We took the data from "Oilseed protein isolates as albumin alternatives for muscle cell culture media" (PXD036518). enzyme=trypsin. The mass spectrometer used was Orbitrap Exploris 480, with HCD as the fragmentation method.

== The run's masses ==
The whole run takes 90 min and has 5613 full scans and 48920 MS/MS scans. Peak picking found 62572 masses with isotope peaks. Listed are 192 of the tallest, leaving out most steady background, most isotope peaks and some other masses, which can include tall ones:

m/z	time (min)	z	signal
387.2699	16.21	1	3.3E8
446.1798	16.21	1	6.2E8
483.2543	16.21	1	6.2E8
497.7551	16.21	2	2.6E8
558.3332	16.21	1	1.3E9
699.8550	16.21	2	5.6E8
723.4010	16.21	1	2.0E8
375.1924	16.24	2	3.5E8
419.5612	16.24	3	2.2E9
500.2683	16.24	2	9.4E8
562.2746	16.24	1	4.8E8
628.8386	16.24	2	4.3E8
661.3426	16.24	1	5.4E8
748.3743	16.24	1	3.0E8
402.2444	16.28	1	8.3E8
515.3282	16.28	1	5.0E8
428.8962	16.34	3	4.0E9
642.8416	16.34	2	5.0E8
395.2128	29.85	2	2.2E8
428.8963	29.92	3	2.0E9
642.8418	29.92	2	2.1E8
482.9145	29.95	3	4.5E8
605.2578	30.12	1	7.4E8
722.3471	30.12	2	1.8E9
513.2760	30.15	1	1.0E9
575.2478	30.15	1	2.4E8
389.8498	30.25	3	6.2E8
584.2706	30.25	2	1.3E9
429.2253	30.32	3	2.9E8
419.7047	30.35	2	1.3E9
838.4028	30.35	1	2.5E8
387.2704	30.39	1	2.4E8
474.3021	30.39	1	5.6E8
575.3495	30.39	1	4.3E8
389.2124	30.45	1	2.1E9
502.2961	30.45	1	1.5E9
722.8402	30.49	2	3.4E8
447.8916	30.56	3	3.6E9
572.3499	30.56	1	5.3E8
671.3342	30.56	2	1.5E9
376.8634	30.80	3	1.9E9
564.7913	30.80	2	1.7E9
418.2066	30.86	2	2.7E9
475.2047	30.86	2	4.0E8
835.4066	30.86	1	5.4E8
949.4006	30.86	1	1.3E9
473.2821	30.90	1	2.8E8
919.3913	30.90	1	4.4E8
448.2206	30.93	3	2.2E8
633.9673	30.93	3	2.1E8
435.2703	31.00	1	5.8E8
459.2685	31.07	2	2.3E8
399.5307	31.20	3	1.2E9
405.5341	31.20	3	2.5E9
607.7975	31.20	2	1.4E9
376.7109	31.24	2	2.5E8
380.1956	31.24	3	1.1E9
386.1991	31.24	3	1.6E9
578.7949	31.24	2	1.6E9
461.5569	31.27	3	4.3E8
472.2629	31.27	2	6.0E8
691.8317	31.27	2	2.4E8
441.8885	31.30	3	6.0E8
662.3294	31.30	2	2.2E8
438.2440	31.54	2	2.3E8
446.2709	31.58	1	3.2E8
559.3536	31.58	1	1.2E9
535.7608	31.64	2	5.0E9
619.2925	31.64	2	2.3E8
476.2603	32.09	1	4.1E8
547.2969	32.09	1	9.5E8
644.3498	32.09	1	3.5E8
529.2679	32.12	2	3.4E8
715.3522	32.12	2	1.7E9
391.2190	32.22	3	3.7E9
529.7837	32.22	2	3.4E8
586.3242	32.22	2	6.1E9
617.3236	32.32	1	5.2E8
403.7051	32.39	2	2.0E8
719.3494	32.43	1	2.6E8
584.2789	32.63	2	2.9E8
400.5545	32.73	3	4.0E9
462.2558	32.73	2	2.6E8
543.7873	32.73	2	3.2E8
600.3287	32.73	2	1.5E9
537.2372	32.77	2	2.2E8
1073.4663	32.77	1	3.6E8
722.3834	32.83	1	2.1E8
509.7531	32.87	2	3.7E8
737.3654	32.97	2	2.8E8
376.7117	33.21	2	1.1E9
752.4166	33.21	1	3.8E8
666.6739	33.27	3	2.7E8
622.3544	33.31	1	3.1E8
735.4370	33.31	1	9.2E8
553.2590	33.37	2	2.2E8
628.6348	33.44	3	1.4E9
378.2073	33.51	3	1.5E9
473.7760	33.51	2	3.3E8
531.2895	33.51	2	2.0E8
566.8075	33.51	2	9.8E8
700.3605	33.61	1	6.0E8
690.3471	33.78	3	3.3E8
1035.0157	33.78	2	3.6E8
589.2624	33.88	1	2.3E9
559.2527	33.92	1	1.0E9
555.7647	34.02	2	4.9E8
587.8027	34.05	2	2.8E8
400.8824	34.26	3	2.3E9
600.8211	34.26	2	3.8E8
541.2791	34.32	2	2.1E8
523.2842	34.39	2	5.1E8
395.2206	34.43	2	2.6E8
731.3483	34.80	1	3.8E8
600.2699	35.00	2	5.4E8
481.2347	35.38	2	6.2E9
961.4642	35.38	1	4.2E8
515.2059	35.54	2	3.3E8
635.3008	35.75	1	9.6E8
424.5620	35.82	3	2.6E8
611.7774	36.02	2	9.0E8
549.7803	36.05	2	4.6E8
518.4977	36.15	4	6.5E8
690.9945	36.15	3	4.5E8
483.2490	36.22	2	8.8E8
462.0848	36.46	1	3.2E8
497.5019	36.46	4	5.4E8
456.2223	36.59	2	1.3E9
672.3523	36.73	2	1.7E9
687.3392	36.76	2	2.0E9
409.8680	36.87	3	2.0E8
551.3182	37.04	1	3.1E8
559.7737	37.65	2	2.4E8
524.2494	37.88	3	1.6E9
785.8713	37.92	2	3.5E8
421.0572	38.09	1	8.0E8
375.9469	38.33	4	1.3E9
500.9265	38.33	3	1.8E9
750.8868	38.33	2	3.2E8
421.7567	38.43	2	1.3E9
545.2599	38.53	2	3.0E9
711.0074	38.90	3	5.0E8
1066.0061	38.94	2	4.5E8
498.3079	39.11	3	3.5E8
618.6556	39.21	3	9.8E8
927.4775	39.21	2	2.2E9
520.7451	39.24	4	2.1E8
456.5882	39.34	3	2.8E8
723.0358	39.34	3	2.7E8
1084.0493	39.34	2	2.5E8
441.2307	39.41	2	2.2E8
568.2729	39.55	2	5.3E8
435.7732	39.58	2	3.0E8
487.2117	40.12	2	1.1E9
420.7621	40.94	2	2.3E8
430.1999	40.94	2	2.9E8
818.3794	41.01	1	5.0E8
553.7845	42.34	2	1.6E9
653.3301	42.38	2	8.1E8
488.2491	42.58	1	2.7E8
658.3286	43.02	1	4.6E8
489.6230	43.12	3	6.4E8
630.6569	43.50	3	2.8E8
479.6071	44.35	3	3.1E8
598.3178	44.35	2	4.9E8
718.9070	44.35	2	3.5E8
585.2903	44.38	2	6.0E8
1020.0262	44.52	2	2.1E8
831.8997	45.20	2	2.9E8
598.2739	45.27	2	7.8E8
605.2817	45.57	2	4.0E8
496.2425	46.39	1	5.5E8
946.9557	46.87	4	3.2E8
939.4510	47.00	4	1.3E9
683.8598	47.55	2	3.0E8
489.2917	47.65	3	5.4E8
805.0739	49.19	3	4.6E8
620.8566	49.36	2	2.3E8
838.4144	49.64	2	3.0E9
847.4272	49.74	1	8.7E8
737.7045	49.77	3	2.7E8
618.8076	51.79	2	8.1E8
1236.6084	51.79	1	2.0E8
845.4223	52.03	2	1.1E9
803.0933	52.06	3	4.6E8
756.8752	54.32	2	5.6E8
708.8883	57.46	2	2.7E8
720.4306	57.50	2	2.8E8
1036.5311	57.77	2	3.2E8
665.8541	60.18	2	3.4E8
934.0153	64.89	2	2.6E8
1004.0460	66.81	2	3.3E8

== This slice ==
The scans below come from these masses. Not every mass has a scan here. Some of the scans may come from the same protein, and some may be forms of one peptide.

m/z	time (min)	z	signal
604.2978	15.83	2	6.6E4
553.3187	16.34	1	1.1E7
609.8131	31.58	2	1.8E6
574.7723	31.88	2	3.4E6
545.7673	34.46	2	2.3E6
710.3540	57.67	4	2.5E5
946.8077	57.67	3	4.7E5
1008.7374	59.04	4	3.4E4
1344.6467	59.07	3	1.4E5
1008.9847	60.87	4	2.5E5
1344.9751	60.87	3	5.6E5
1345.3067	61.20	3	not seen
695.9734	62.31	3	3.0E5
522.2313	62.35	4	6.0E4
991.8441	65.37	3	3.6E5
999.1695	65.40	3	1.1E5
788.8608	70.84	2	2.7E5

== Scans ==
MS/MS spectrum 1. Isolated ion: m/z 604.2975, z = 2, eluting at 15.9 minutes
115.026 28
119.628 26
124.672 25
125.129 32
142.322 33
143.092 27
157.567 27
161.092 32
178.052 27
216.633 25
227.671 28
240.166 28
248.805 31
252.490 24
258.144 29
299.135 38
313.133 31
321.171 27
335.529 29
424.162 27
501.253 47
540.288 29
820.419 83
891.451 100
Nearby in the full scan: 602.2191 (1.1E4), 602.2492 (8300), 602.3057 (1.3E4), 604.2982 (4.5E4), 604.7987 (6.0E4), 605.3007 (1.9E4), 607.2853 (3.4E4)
Matched peaks: no ion series assigned
Match: unassigned

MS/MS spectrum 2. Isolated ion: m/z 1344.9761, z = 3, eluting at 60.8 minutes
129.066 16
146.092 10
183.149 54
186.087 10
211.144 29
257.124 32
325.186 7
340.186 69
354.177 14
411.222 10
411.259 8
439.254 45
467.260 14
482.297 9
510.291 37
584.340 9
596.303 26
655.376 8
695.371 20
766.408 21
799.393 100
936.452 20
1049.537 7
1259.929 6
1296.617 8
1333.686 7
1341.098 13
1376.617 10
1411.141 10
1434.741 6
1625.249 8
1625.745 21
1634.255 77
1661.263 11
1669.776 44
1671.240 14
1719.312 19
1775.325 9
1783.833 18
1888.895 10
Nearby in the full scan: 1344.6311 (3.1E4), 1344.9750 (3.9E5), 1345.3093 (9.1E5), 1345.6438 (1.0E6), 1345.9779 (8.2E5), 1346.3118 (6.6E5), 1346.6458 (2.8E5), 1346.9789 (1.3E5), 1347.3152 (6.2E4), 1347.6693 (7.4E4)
Matched peaks:
129.066 → b2+
183.149 → internal PI-CO
186.087 → y2-H2O+
211.144 → internal PI
257.124 → b3+
340.186 → internal PIE
354.177 → b4+
439.254 → internal PIEV
467.260 → b5+
510.291 → internal PIEVA
596.303 → b6+
695.371 → b7+
766.408 → b8+
799.393 → y9+
936.452 → y10+
1049.537 → y11+
1333.686 → y14+
1411.141 → y26++
1434.741 → y15+
1625.249 → y30-H2O++
1625.745 → y30-NH3++
1634.255 → y30++
1661.263 → y31-NH3++
1669.776 → y31++
1719.312 → y32++
1775.325 → y33-NH3++
1783.833 → y33++
1888.895 → y35++
Match: AGQPIEVAPSYVFLAC[Carbamidomethyl]NHC[Carbamidomethyl]SSYFTGQVLHPN[Deamidated]GGAVVNA
Match probability: 75%
Next best: AGQPIEVAPSYVFLAC[Carbamidomethyl]NHC[Carbamidomethyl]SSYFTGQVLHPNGGAVVN[Deamidated]A (5%)
Too few site-determining ions to place the modification firmly.

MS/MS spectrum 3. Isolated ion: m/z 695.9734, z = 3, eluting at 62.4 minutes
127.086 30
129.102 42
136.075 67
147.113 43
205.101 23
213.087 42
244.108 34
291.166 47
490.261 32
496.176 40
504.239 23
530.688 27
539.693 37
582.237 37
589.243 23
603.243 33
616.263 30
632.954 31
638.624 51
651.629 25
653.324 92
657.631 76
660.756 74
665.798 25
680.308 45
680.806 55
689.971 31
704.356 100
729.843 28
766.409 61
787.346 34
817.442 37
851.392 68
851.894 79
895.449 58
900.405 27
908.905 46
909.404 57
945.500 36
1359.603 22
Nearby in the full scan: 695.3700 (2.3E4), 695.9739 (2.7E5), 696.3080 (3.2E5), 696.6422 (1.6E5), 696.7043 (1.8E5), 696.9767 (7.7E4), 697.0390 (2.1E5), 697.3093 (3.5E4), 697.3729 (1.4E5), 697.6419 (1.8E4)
Matched peaks:
129.102 → y1-H2O+
136.075 → imm Y
147.113 → y1+
291.166 → y3+
490.261 → y5+
638.624 → y17+++
653.324 → y6+
657.631 → y18+++
680.308 → y12++
680.806 → y12++ iso1
689.971 → precursor-H2O+++
729.843 → y13++
766.409 → y7+
851.392 → y15++
851.894 → y15++ iso1
895.449 → y8+
908.905 → y16++
909.404 → y16++ iso1
1359.603 → y12+
Match: DGPDGWVPESIEIYAQGSK + a calcium ion in place of two protons (+37.947 Da) (site open)
Match probability: 90%

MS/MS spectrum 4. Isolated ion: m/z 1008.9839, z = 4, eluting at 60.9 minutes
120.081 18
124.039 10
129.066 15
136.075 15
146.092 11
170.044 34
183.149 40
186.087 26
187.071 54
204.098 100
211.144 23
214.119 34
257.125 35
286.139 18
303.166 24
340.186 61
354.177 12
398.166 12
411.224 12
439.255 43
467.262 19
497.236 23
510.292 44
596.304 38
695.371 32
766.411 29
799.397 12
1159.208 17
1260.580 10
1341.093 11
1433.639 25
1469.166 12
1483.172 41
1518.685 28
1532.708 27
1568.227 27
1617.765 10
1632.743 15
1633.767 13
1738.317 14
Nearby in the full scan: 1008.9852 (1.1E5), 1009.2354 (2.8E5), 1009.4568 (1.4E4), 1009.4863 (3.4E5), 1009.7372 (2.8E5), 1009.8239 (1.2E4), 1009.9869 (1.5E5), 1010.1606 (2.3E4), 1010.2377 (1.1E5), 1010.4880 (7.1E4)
Matched peaks:
120.081 → imm F
129.066 → b2+
136.075 → imm Y
183.149 → internal PI-CO
186.087 → y2-H2O+
187.071 → y2-NH3+
204.098 → y2+
211.144 → internal PI
214.119 → internal VN
257.125 → b3+
286.139 → y3-NH3+
303.166 → y3+
340.186 → internal PIE
354.177 → b4+
398.166 → internal PN[Deamidated]GGA
439.255 → internal PIEV
467.262 → b5+
497.236 → internal SYVF
510.292 → internal PIEVA
596.304 → b6+
695.371 → b7+
766.411 → b8+
799.397 → y9+
1617.765 → b29++
Match: AGQPIEVAPSYVFLAC[Carbamidomethyl]NHC[Carbamidomethyl]SSYFTGQVLHPN[Deamidated]GGAVVNA
Match probability: 75%
Next best: AGQPIEVAPSYVFLAC[Carbamidomethyl]NHC[Carbamidomethyl]SSYFTGQVLHPNGGAVVNA picked at isotope +1 (15%)
Deamidation and a 13C precursor both add about 1 Da.

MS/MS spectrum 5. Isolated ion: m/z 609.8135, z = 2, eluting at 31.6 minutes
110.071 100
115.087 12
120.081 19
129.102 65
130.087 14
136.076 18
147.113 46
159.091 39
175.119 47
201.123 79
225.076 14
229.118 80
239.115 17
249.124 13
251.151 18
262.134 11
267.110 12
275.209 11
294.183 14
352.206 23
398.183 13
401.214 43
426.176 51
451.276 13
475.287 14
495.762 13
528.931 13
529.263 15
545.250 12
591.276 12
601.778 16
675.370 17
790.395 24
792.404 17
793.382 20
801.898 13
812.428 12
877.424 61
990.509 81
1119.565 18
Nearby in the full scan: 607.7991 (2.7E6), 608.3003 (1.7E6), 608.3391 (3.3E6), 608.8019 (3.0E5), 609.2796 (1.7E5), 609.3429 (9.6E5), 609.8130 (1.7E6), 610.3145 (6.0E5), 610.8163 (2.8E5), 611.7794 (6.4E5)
Matched peaks:
129.102 → y1-H2O+
130.087 → y1-NH3+
147.113 → y1+
201.123 → a2+
229.118 → b2+
275.209 → y2+
475.287 → y4+
495.762 → y9++
675.370 → y6+
790.395 → y7+
877.424 → y8+
990.509 → y9+
1119.565 → y10+
Match: VELSDAEEAKK
Match probability: 99%

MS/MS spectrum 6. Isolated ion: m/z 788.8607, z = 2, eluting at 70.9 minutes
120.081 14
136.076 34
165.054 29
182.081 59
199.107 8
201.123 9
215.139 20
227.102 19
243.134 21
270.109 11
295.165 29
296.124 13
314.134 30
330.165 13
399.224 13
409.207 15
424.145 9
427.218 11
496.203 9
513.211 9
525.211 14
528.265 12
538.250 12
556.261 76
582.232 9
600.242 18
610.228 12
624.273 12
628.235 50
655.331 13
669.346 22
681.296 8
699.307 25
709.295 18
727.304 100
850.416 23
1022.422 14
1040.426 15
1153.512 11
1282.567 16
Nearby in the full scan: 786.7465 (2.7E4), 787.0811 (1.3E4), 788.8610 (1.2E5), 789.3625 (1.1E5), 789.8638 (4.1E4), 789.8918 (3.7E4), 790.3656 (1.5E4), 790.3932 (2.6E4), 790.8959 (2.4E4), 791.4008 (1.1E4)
Matched peaks:
136.076 → imm Y
182.081 → y1+
199.107 → internal PE-CO
201.123 → internal SI
215.139 → internal IE-CO
227.102 → internal PE
243.134 → internal IE
270.109 → b3+
295.165 → y2+
296.124 → internal PES-H2O
314.134 → internal PES
330.165 → internal ESI
424.145 → b5-H2O+
427.218 → internal PESI
556.261 → internal PESIE
600.242 → a6+
610.228 → b6-H2O+
628.235 → b6+
669.346 → internal PESIEI
699.307 → a7+
709.295 → b7-H2O+
727.304 → b7+
850.416 → y7+
1022.422 → b10-H2O+
1040.426 → b10+
1153.512 → b11+
1282.567 → b12+
Match: DGPDGWVPESIEIY
Match probability: 99%

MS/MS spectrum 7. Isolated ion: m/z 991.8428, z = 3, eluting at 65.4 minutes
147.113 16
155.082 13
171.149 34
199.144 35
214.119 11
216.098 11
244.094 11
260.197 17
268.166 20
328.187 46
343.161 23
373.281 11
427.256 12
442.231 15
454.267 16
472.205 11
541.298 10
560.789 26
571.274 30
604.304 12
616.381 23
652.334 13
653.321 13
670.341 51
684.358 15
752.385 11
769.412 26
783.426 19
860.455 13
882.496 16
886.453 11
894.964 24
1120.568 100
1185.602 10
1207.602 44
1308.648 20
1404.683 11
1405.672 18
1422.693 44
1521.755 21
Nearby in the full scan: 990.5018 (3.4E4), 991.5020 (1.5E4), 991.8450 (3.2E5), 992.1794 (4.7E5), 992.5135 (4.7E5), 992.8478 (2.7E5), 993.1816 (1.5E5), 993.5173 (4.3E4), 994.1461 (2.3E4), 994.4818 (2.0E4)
Matched peaks:
147.113 → y1+
155.082 → internal PG
171.149 → a2+
199.144 → b2+
214.119 → internal VN
216.098 → internal NT
244.094 → internal NE
260.197 → y2+
268.166 → internal PGL
328.187 → b3+
343.161 → internal EVN
373.281 → y3+
427.256 → b4+
442.231 → internal VEVN
472.205 → internal EVNE
541.298 → b5+
560.789 → y9++
604.304 → y10++
616.381 → y5+
652.334 → b6-H2O+
653.321 → b6-NH3+
670.341 → b6+
752.385 → b7-NH3+
769.412 → b7+
860.455 → y7+
882.496 → b8+
886.453 → y16-NH3++
894.964 → y16++
1120.568 → y9+
1185.602 → b11+
1207.602 → y10+
1308.648 → y11+
1404.683 → y12-H2O+
1405.672 → y12-NH3+
1422.693 → y12+
1521.755 → y13+
Match: VVEVNEVLSESPGLVNTSPYEDGWIIK
Match probability: 99%

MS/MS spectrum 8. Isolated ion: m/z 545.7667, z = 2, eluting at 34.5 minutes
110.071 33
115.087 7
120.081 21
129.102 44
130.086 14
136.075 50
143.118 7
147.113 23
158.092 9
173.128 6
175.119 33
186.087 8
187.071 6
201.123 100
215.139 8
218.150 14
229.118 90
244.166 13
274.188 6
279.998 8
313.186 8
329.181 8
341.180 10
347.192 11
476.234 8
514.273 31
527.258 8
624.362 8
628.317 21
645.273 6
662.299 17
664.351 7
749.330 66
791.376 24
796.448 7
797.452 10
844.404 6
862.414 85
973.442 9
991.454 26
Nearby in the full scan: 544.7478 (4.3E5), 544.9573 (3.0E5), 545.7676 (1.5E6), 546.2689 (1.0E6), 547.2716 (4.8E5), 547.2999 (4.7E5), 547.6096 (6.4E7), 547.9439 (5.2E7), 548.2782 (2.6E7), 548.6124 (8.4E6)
Relative to scan 5, this peptide measures about 128.09 Da lighter. Shared peaks include that scan's b2+ and y1+. Moved by the same mass: that scan's y4+ to 347.192 (y3+ here), y7+ to 662.299 (y6+ here), y8+ to 749.330 (y7+ here), y9+ to 862.414 (y8+ here), y10+ to 991.454 (y9+ here).
Matched peaks:
129.102 → y1-H2O+
130.086 → y1-NH3+
147.113 → y1+
187.071 → internal DA
201.123 → a2+
218.150 → y2+
229.118 → b2+
329.181 → y3-H2O+
347.192 → y3+
476.234 → y4+
645.273 → y6-NH3+
662.299 → y6+
749.330 → y7+
844.404 → y8-H2O+
862.414 → y8+
973.442 → y9-H2O+
991.454 → y9+
Match: VELSDAEEAK
Match probability: 99%

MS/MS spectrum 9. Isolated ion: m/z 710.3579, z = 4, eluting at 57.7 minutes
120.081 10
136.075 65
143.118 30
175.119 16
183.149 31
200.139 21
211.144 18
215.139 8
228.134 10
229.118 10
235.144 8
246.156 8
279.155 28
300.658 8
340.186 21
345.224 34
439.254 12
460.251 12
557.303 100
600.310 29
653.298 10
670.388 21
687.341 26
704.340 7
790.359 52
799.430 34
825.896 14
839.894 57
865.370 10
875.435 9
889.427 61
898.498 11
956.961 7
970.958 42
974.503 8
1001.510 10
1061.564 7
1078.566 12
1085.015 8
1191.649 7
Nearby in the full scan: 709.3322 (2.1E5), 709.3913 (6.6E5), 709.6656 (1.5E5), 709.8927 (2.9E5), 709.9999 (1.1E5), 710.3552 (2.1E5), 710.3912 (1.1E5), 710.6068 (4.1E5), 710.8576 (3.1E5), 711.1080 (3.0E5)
Matched peaks:
120.081 → imm F
136.075 → imm Y
175.119 → y1+
183.149 → internal LP-CO
211.144 → internal LP
215.139 → internal IT
229.118 → internal VE
279.155 → y5++
340.186 → internal ELP
345.224 → y3+
439.254 → internal VELP
460.251 → y4+
557.303 → y5+
670.388 → y6+
704.340 → b13++
790.359 → b15++
799.430 → y7+
839.894 → b16++
889.427 → b17++
898.498 → y8+
970.958 → b18++
1061.564 → y9+
1085.015 → b20++
Match: ATFGITDHAQDHLGDVVYVELPDLGR
Match probability: 90%

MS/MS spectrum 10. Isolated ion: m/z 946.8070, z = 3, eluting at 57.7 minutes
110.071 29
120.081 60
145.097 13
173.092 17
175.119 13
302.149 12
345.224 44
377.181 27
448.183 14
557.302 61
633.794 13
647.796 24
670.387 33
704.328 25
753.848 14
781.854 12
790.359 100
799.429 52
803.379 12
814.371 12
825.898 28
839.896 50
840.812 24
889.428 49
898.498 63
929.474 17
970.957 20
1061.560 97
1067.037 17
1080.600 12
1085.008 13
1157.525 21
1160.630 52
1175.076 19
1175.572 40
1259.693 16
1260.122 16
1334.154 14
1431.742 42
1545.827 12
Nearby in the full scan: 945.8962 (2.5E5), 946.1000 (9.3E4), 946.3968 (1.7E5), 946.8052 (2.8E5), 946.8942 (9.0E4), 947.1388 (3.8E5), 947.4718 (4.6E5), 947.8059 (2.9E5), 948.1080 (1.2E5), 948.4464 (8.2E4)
Same neutral mass as scan 9, in a different charge state and at about the same time. Recurring here: scan 9's b20++, y1+, y3+, y5+, y6+, y7+, y8+ and y9+.
Matched peaks:
110.071 → imm H
120.081 → imm F
145.097 → a2+
173.092 → b2+
175.119 → y1+
302.149 → b3-H2O+
345.224 → y3+
377.181 → b4+
557.302 → y5+
647.796 → b12++
670.387 → y6+
704.328 → b13++
790.359 → b15++
799.429 → y7+
839.896 → b16++
889.428 → b17++
898.498 → y8+
970.957 → b18++
1061.560 → y9+
1067.037 → y19++
1085.008 → b20++
1157.525 → b11+
1160.630 → y10+
1175.076 → y21++
1175.572 → y21++ iso1
1259.693 → y11+
1260.122 → y23++
1431.742 → y13+
Match: ATFGITDHAQDHLGDVVYVELPDLGR
Match probability: 99%

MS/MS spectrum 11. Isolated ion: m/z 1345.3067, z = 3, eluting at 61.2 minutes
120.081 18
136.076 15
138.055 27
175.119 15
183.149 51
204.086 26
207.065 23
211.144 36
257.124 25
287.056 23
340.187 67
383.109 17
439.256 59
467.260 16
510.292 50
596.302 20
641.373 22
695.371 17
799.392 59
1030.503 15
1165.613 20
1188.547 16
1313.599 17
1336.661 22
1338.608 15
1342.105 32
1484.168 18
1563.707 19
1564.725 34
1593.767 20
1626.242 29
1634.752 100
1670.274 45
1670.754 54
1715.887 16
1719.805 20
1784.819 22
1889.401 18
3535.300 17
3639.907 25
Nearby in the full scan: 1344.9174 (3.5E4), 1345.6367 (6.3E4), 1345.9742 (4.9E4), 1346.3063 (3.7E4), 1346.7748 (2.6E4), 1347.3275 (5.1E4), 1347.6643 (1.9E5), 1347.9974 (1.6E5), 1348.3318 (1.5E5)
Matched peaks:
120.081 → imm F
136.076 → imm Y
257.124 → b3+
340.187 → internal PIE
439.256 → internal PIEV
467.260 → b5+
510.292 → internal PIEVA
596.302 → b6+
695.371 → b7+
799.392 → y9+
1342.105 → b24-H2O++
1484.168 → b27-H2O++
1626.242 → y30-NH3++
1634.752 → y30++
1670.274 → y31++
1719.805 → y32++
1889.401 → y35++
Match: AGQPIEVAPSYVFLAC[Carbamidomethyl]N[Deamidated]HC[Carbamidomethyl]SSYFTGQVLHPN[Deamidated]GGAVVNA
Match probability: 25%
Next best: AGQPIEVAPSYVFLAC[Carbamidomethyl]NHC[Carbamidomethyl]SSYFTGQ[Deamidated]VLHPN[Deamidated]GGAVVNA (10%); AGQPIEVAPSYVFLAC[Carbamidomethyl]N[Deamidated]HC[Carbamidomethyl]SSYFTGQVLHPNGGAVVN[Deamidated]A (10%)
Too few site-determining ions to place the modification firmly.

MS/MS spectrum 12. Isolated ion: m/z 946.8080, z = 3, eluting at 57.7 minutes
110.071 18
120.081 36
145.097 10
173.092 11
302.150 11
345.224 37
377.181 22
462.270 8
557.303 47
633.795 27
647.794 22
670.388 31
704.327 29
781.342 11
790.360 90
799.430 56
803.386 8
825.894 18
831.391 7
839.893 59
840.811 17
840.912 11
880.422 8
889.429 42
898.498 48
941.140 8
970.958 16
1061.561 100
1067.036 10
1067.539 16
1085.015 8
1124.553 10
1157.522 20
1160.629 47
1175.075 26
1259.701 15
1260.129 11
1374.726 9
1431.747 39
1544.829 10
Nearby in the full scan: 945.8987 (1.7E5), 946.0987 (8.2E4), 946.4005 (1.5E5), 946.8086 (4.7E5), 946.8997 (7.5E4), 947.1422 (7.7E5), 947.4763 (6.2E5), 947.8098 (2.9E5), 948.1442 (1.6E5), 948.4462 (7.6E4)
Same neutral mass as scan 9, in a different charge state and at about the same time. Shared peaks include scan 9's b18++, b20++, y3+, y5+, y6+, y7+, y8+ and y9+.
Matched peaks:
110.071 → imm H
120.081 → imm F
145.097 → a2+
173.092 → b2+
302.150 → b3-H2O+
345.224 → y3+
377.181 → b4+
557.303 → y5+
647.794 → b12++
670.388 → y6+
790.360 → b15++
799.430 → y7+
839.893 → b16++
880.422 → b17-H2O++
889.429 → b17++
898.498 → y8+
970.958 → b18++
1061.561 → y9+
1067.036 → y19++
1067.539 → y19++ iso1
1085.015 → b20++
1124.553 → y20++
1157.522 → b11+
1160.629 → y10+
1175.075 → y21++
1259.701 → y11+
1260.129 → y23++
1374.726 → y12+
1431.747 → y13+
1544.829 → y14+
Match: ATFGITDHAQDHLGDVVYVELPDLGR
Match probability: 99%

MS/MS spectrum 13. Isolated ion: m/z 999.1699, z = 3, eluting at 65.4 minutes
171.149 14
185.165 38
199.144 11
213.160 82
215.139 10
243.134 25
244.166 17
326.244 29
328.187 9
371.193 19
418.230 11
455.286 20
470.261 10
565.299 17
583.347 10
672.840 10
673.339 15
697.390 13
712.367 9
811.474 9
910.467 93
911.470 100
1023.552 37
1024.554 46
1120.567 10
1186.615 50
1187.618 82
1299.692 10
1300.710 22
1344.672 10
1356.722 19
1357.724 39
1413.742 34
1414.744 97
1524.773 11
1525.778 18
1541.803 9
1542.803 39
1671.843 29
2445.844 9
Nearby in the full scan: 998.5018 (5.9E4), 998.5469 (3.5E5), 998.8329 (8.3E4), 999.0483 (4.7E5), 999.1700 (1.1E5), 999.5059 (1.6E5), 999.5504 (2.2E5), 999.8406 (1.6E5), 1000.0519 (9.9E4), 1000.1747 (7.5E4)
Matched peaks: no ion series assigned
Match: none found

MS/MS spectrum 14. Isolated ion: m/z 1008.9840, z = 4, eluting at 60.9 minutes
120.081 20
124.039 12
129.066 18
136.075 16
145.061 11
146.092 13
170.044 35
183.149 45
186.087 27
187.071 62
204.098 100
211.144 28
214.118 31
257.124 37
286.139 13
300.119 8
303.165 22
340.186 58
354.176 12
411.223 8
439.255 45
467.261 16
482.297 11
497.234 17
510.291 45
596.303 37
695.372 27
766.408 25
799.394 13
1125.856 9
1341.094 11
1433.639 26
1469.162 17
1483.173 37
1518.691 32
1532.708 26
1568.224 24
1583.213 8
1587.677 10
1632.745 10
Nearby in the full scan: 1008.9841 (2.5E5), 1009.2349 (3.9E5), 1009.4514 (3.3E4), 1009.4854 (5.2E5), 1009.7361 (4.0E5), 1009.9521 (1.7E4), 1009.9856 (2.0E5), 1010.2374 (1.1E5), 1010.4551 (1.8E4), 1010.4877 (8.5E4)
Matched peaks:
120.081 → imm F
129.066 → b2+
136.075 → imm Y
183.149 → internal PI-CO
186.087 → y2-H2O+
187.071 → y2-NH3+
204.098 → y2+
211.144 → internal PI
214.118 → internal VN
257.124 → b3+
286.139 → y3-NH3+
303.165 → y3+
340.186 → internal PIE
354.176 → b4+
439.255 → internal PIEV
467.261 → b5+
497.234 → internal PN[Deamidated]GGAV
510.291 → internal PIEVA
596.303 → b6+
695.372 → b7+
766.408 → b8+
799.394 → y9+
Match: AGQPIEVAPSYVFLAC[Carbamidomethyl]NHC[Carbamidomethyl]SSYFTGQVLHPN[Deamidated]GGAVVNA
Match probability: 75%

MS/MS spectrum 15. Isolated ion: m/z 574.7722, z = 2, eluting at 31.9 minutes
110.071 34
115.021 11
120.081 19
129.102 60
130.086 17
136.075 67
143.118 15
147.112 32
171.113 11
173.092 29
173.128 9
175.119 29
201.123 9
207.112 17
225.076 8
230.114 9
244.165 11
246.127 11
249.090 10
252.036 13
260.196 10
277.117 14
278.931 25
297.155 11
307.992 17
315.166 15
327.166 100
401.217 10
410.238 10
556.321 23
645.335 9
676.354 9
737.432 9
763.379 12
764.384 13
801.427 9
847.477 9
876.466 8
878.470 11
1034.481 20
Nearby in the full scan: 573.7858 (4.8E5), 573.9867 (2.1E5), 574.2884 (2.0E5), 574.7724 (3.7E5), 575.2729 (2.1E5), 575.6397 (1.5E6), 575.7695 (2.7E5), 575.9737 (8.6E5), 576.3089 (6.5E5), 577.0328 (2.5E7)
Matched peaks:
110.071 → imm H
129.102 → y1-H2O+
130.086 → y1-NH3+
136.075 → imm Y
147.112 → y1+
207.112 → a2+
Match: YAESHEWVK
Match probability: 60%

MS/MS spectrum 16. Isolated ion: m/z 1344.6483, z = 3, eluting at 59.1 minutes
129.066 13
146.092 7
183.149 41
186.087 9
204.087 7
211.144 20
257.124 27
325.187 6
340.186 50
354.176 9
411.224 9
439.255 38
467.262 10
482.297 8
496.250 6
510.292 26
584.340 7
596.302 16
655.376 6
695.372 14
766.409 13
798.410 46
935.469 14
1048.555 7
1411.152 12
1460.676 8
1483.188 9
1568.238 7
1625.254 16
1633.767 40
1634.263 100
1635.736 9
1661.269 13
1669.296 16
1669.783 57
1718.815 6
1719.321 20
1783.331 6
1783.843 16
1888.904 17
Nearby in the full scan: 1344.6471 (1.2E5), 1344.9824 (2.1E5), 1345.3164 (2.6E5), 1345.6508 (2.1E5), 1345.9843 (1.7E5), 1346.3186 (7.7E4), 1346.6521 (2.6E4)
Matched peaks:
129.066 → b2+
186.087 → y2-H2O+
257.124 → b3+
340.186 → internal PIE
354.176 → b4+
439.255 → internal PIEV
467.262 → b5+
496.250 → internal PNGGAV
510.292 → internal PIEVA
596.302 → b6+
695.372 → b7+
766.409 → b8+
798.410 → y9+
935.469 → y10+
1048.555 → y11+
1625.254 → y30-NH3++
1633.767 → y30++
1634.263 → y30++ iso1
1718.815 → y32++
1719.321 → y32++ iso1
1783.331 → y33++
1783.843 → y33++ iso1
Match: AGQPIEVAPSYVFLAC[Carbamidomethyl]NHC[Carbamidomethyl]SSYFTGQVLHPNGGAVVNA
Match probability: 90%

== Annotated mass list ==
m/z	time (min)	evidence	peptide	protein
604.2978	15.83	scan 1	unassigned	-
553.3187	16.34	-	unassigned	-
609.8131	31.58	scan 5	VELSDAEEAKK	Glycine cleavage system H protein (A0A816VMF6)
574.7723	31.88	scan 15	YAESHEWVK (uncertain)	Glycine cleavage system H protein (A0A816VMF6), if the peptide is right
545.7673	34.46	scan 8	VELSDAEEAK	Glycine cleavage system H protein (A0A816VMF6)
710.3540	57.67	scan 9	ATFGITDHAQDHLGDVVYVELPDLGR	Glycine cleavage system H protein (A0A816VMF6)
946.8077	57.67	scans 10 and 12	ATFGITDHAQDHLGDVVYVELPDLGR	Glycine cleavage system H protein (A0A816VMF6)
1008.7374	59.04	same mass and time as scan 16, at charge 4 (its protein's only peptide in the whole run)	AGQPIEVAPSYVFLAC[Carbamidomethyl]NHC[Carbamidomethyl]SSYFTGQVLHPNGGAVVNA	3-oxoacyl-[acyl-carrier-protein] reductase (A0ABQ8EMC5) (rests on one peptide)
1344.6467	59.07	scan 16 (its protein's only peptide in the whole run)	AGQPIEVAPSYVFLAC[Carbamidomethyl]NHC[Carbamidomethyl]SSYFTGQVLHPNGGAVVNA	3-oxoacyl-[acyl-carrier-protein] reductase (A0ABQ8EMC5) (rests on one peptide)
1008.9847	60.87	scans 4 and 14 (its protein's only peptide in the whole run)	AGQPIEVAPSYVFLAC[Carbamidomethyl]NHC[Carbamidomethyl]SSYFTGQVLHPN[Deamidated]GGAVVNA (uncertain)	3-oxoacyl-[acyl-carrier-protein] reductase (A0ABQ8EMC5), if the peptide is right (rests on one peptide)
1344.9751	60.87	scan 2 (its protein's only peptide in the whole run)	AGQPIEVAPSYVFLAC[Carbamidomethyl]NHC[Carbamidomethyl]SSYFTGQVLHPN[Deamidated]GGAVVNA (uncertain)	3-oxoacyl-[acyl-carrier-protein] reductase (A0ABQ8EMC5), if the peptide is right (rests on one peptide)
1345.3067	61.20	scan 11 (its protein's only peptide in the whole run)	AGQPIEVAPSYVFLAC[Carbamidomethyl]N[Deamidated]HC[Carbamidomethyl]SSYFTGQVLHPN[Deamidated]GGAVVNA (only a guess)	3-oxoacyl-[acyl-carrier-protein] reductase (A0ABQ8EMC5), if the peptide is right (rests on one peptide)
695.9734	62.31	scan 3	DGPDGWVPESIEIYAQGSK with a calcium ion in place of two protons (+37.947 Da) (unlocalised)	hypothetical protein (A0A817B8J5)
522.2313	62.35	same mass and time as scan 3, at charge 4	DGPDGWVPESIEIYAQGSK plus a calcium ion in place of two protons (+37.947 Da), site not determined	hypothetical protein (A0A817B8J5)
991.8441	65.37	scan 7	VVEVNEVLSESPGLVNTSPYEDGWIIK	Glycine cleavage system H protein (A0A816VMF6)
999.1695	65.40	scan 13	unassigned	-
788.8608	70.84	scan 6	DGPDGWVPESIEIY	hypothetical protein (A0A817B8J5)

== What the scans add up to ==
- Scans 3 and 6: 2 peptides of hypothetical protein (DARMORV10_A10P28950.1, A0A817B8J5). These scans cover residues 159-177 of its 259 residues.
- Scans 5, 7, 8, 9, 10 and 12: 4 peptides of Glycine cleavage system H protein (DARMORV10_A03P19430.1, A0A816VMF6). These scans cover residues 48-73 and 101-138 of its 156 residues. Scan 15 may belong here too.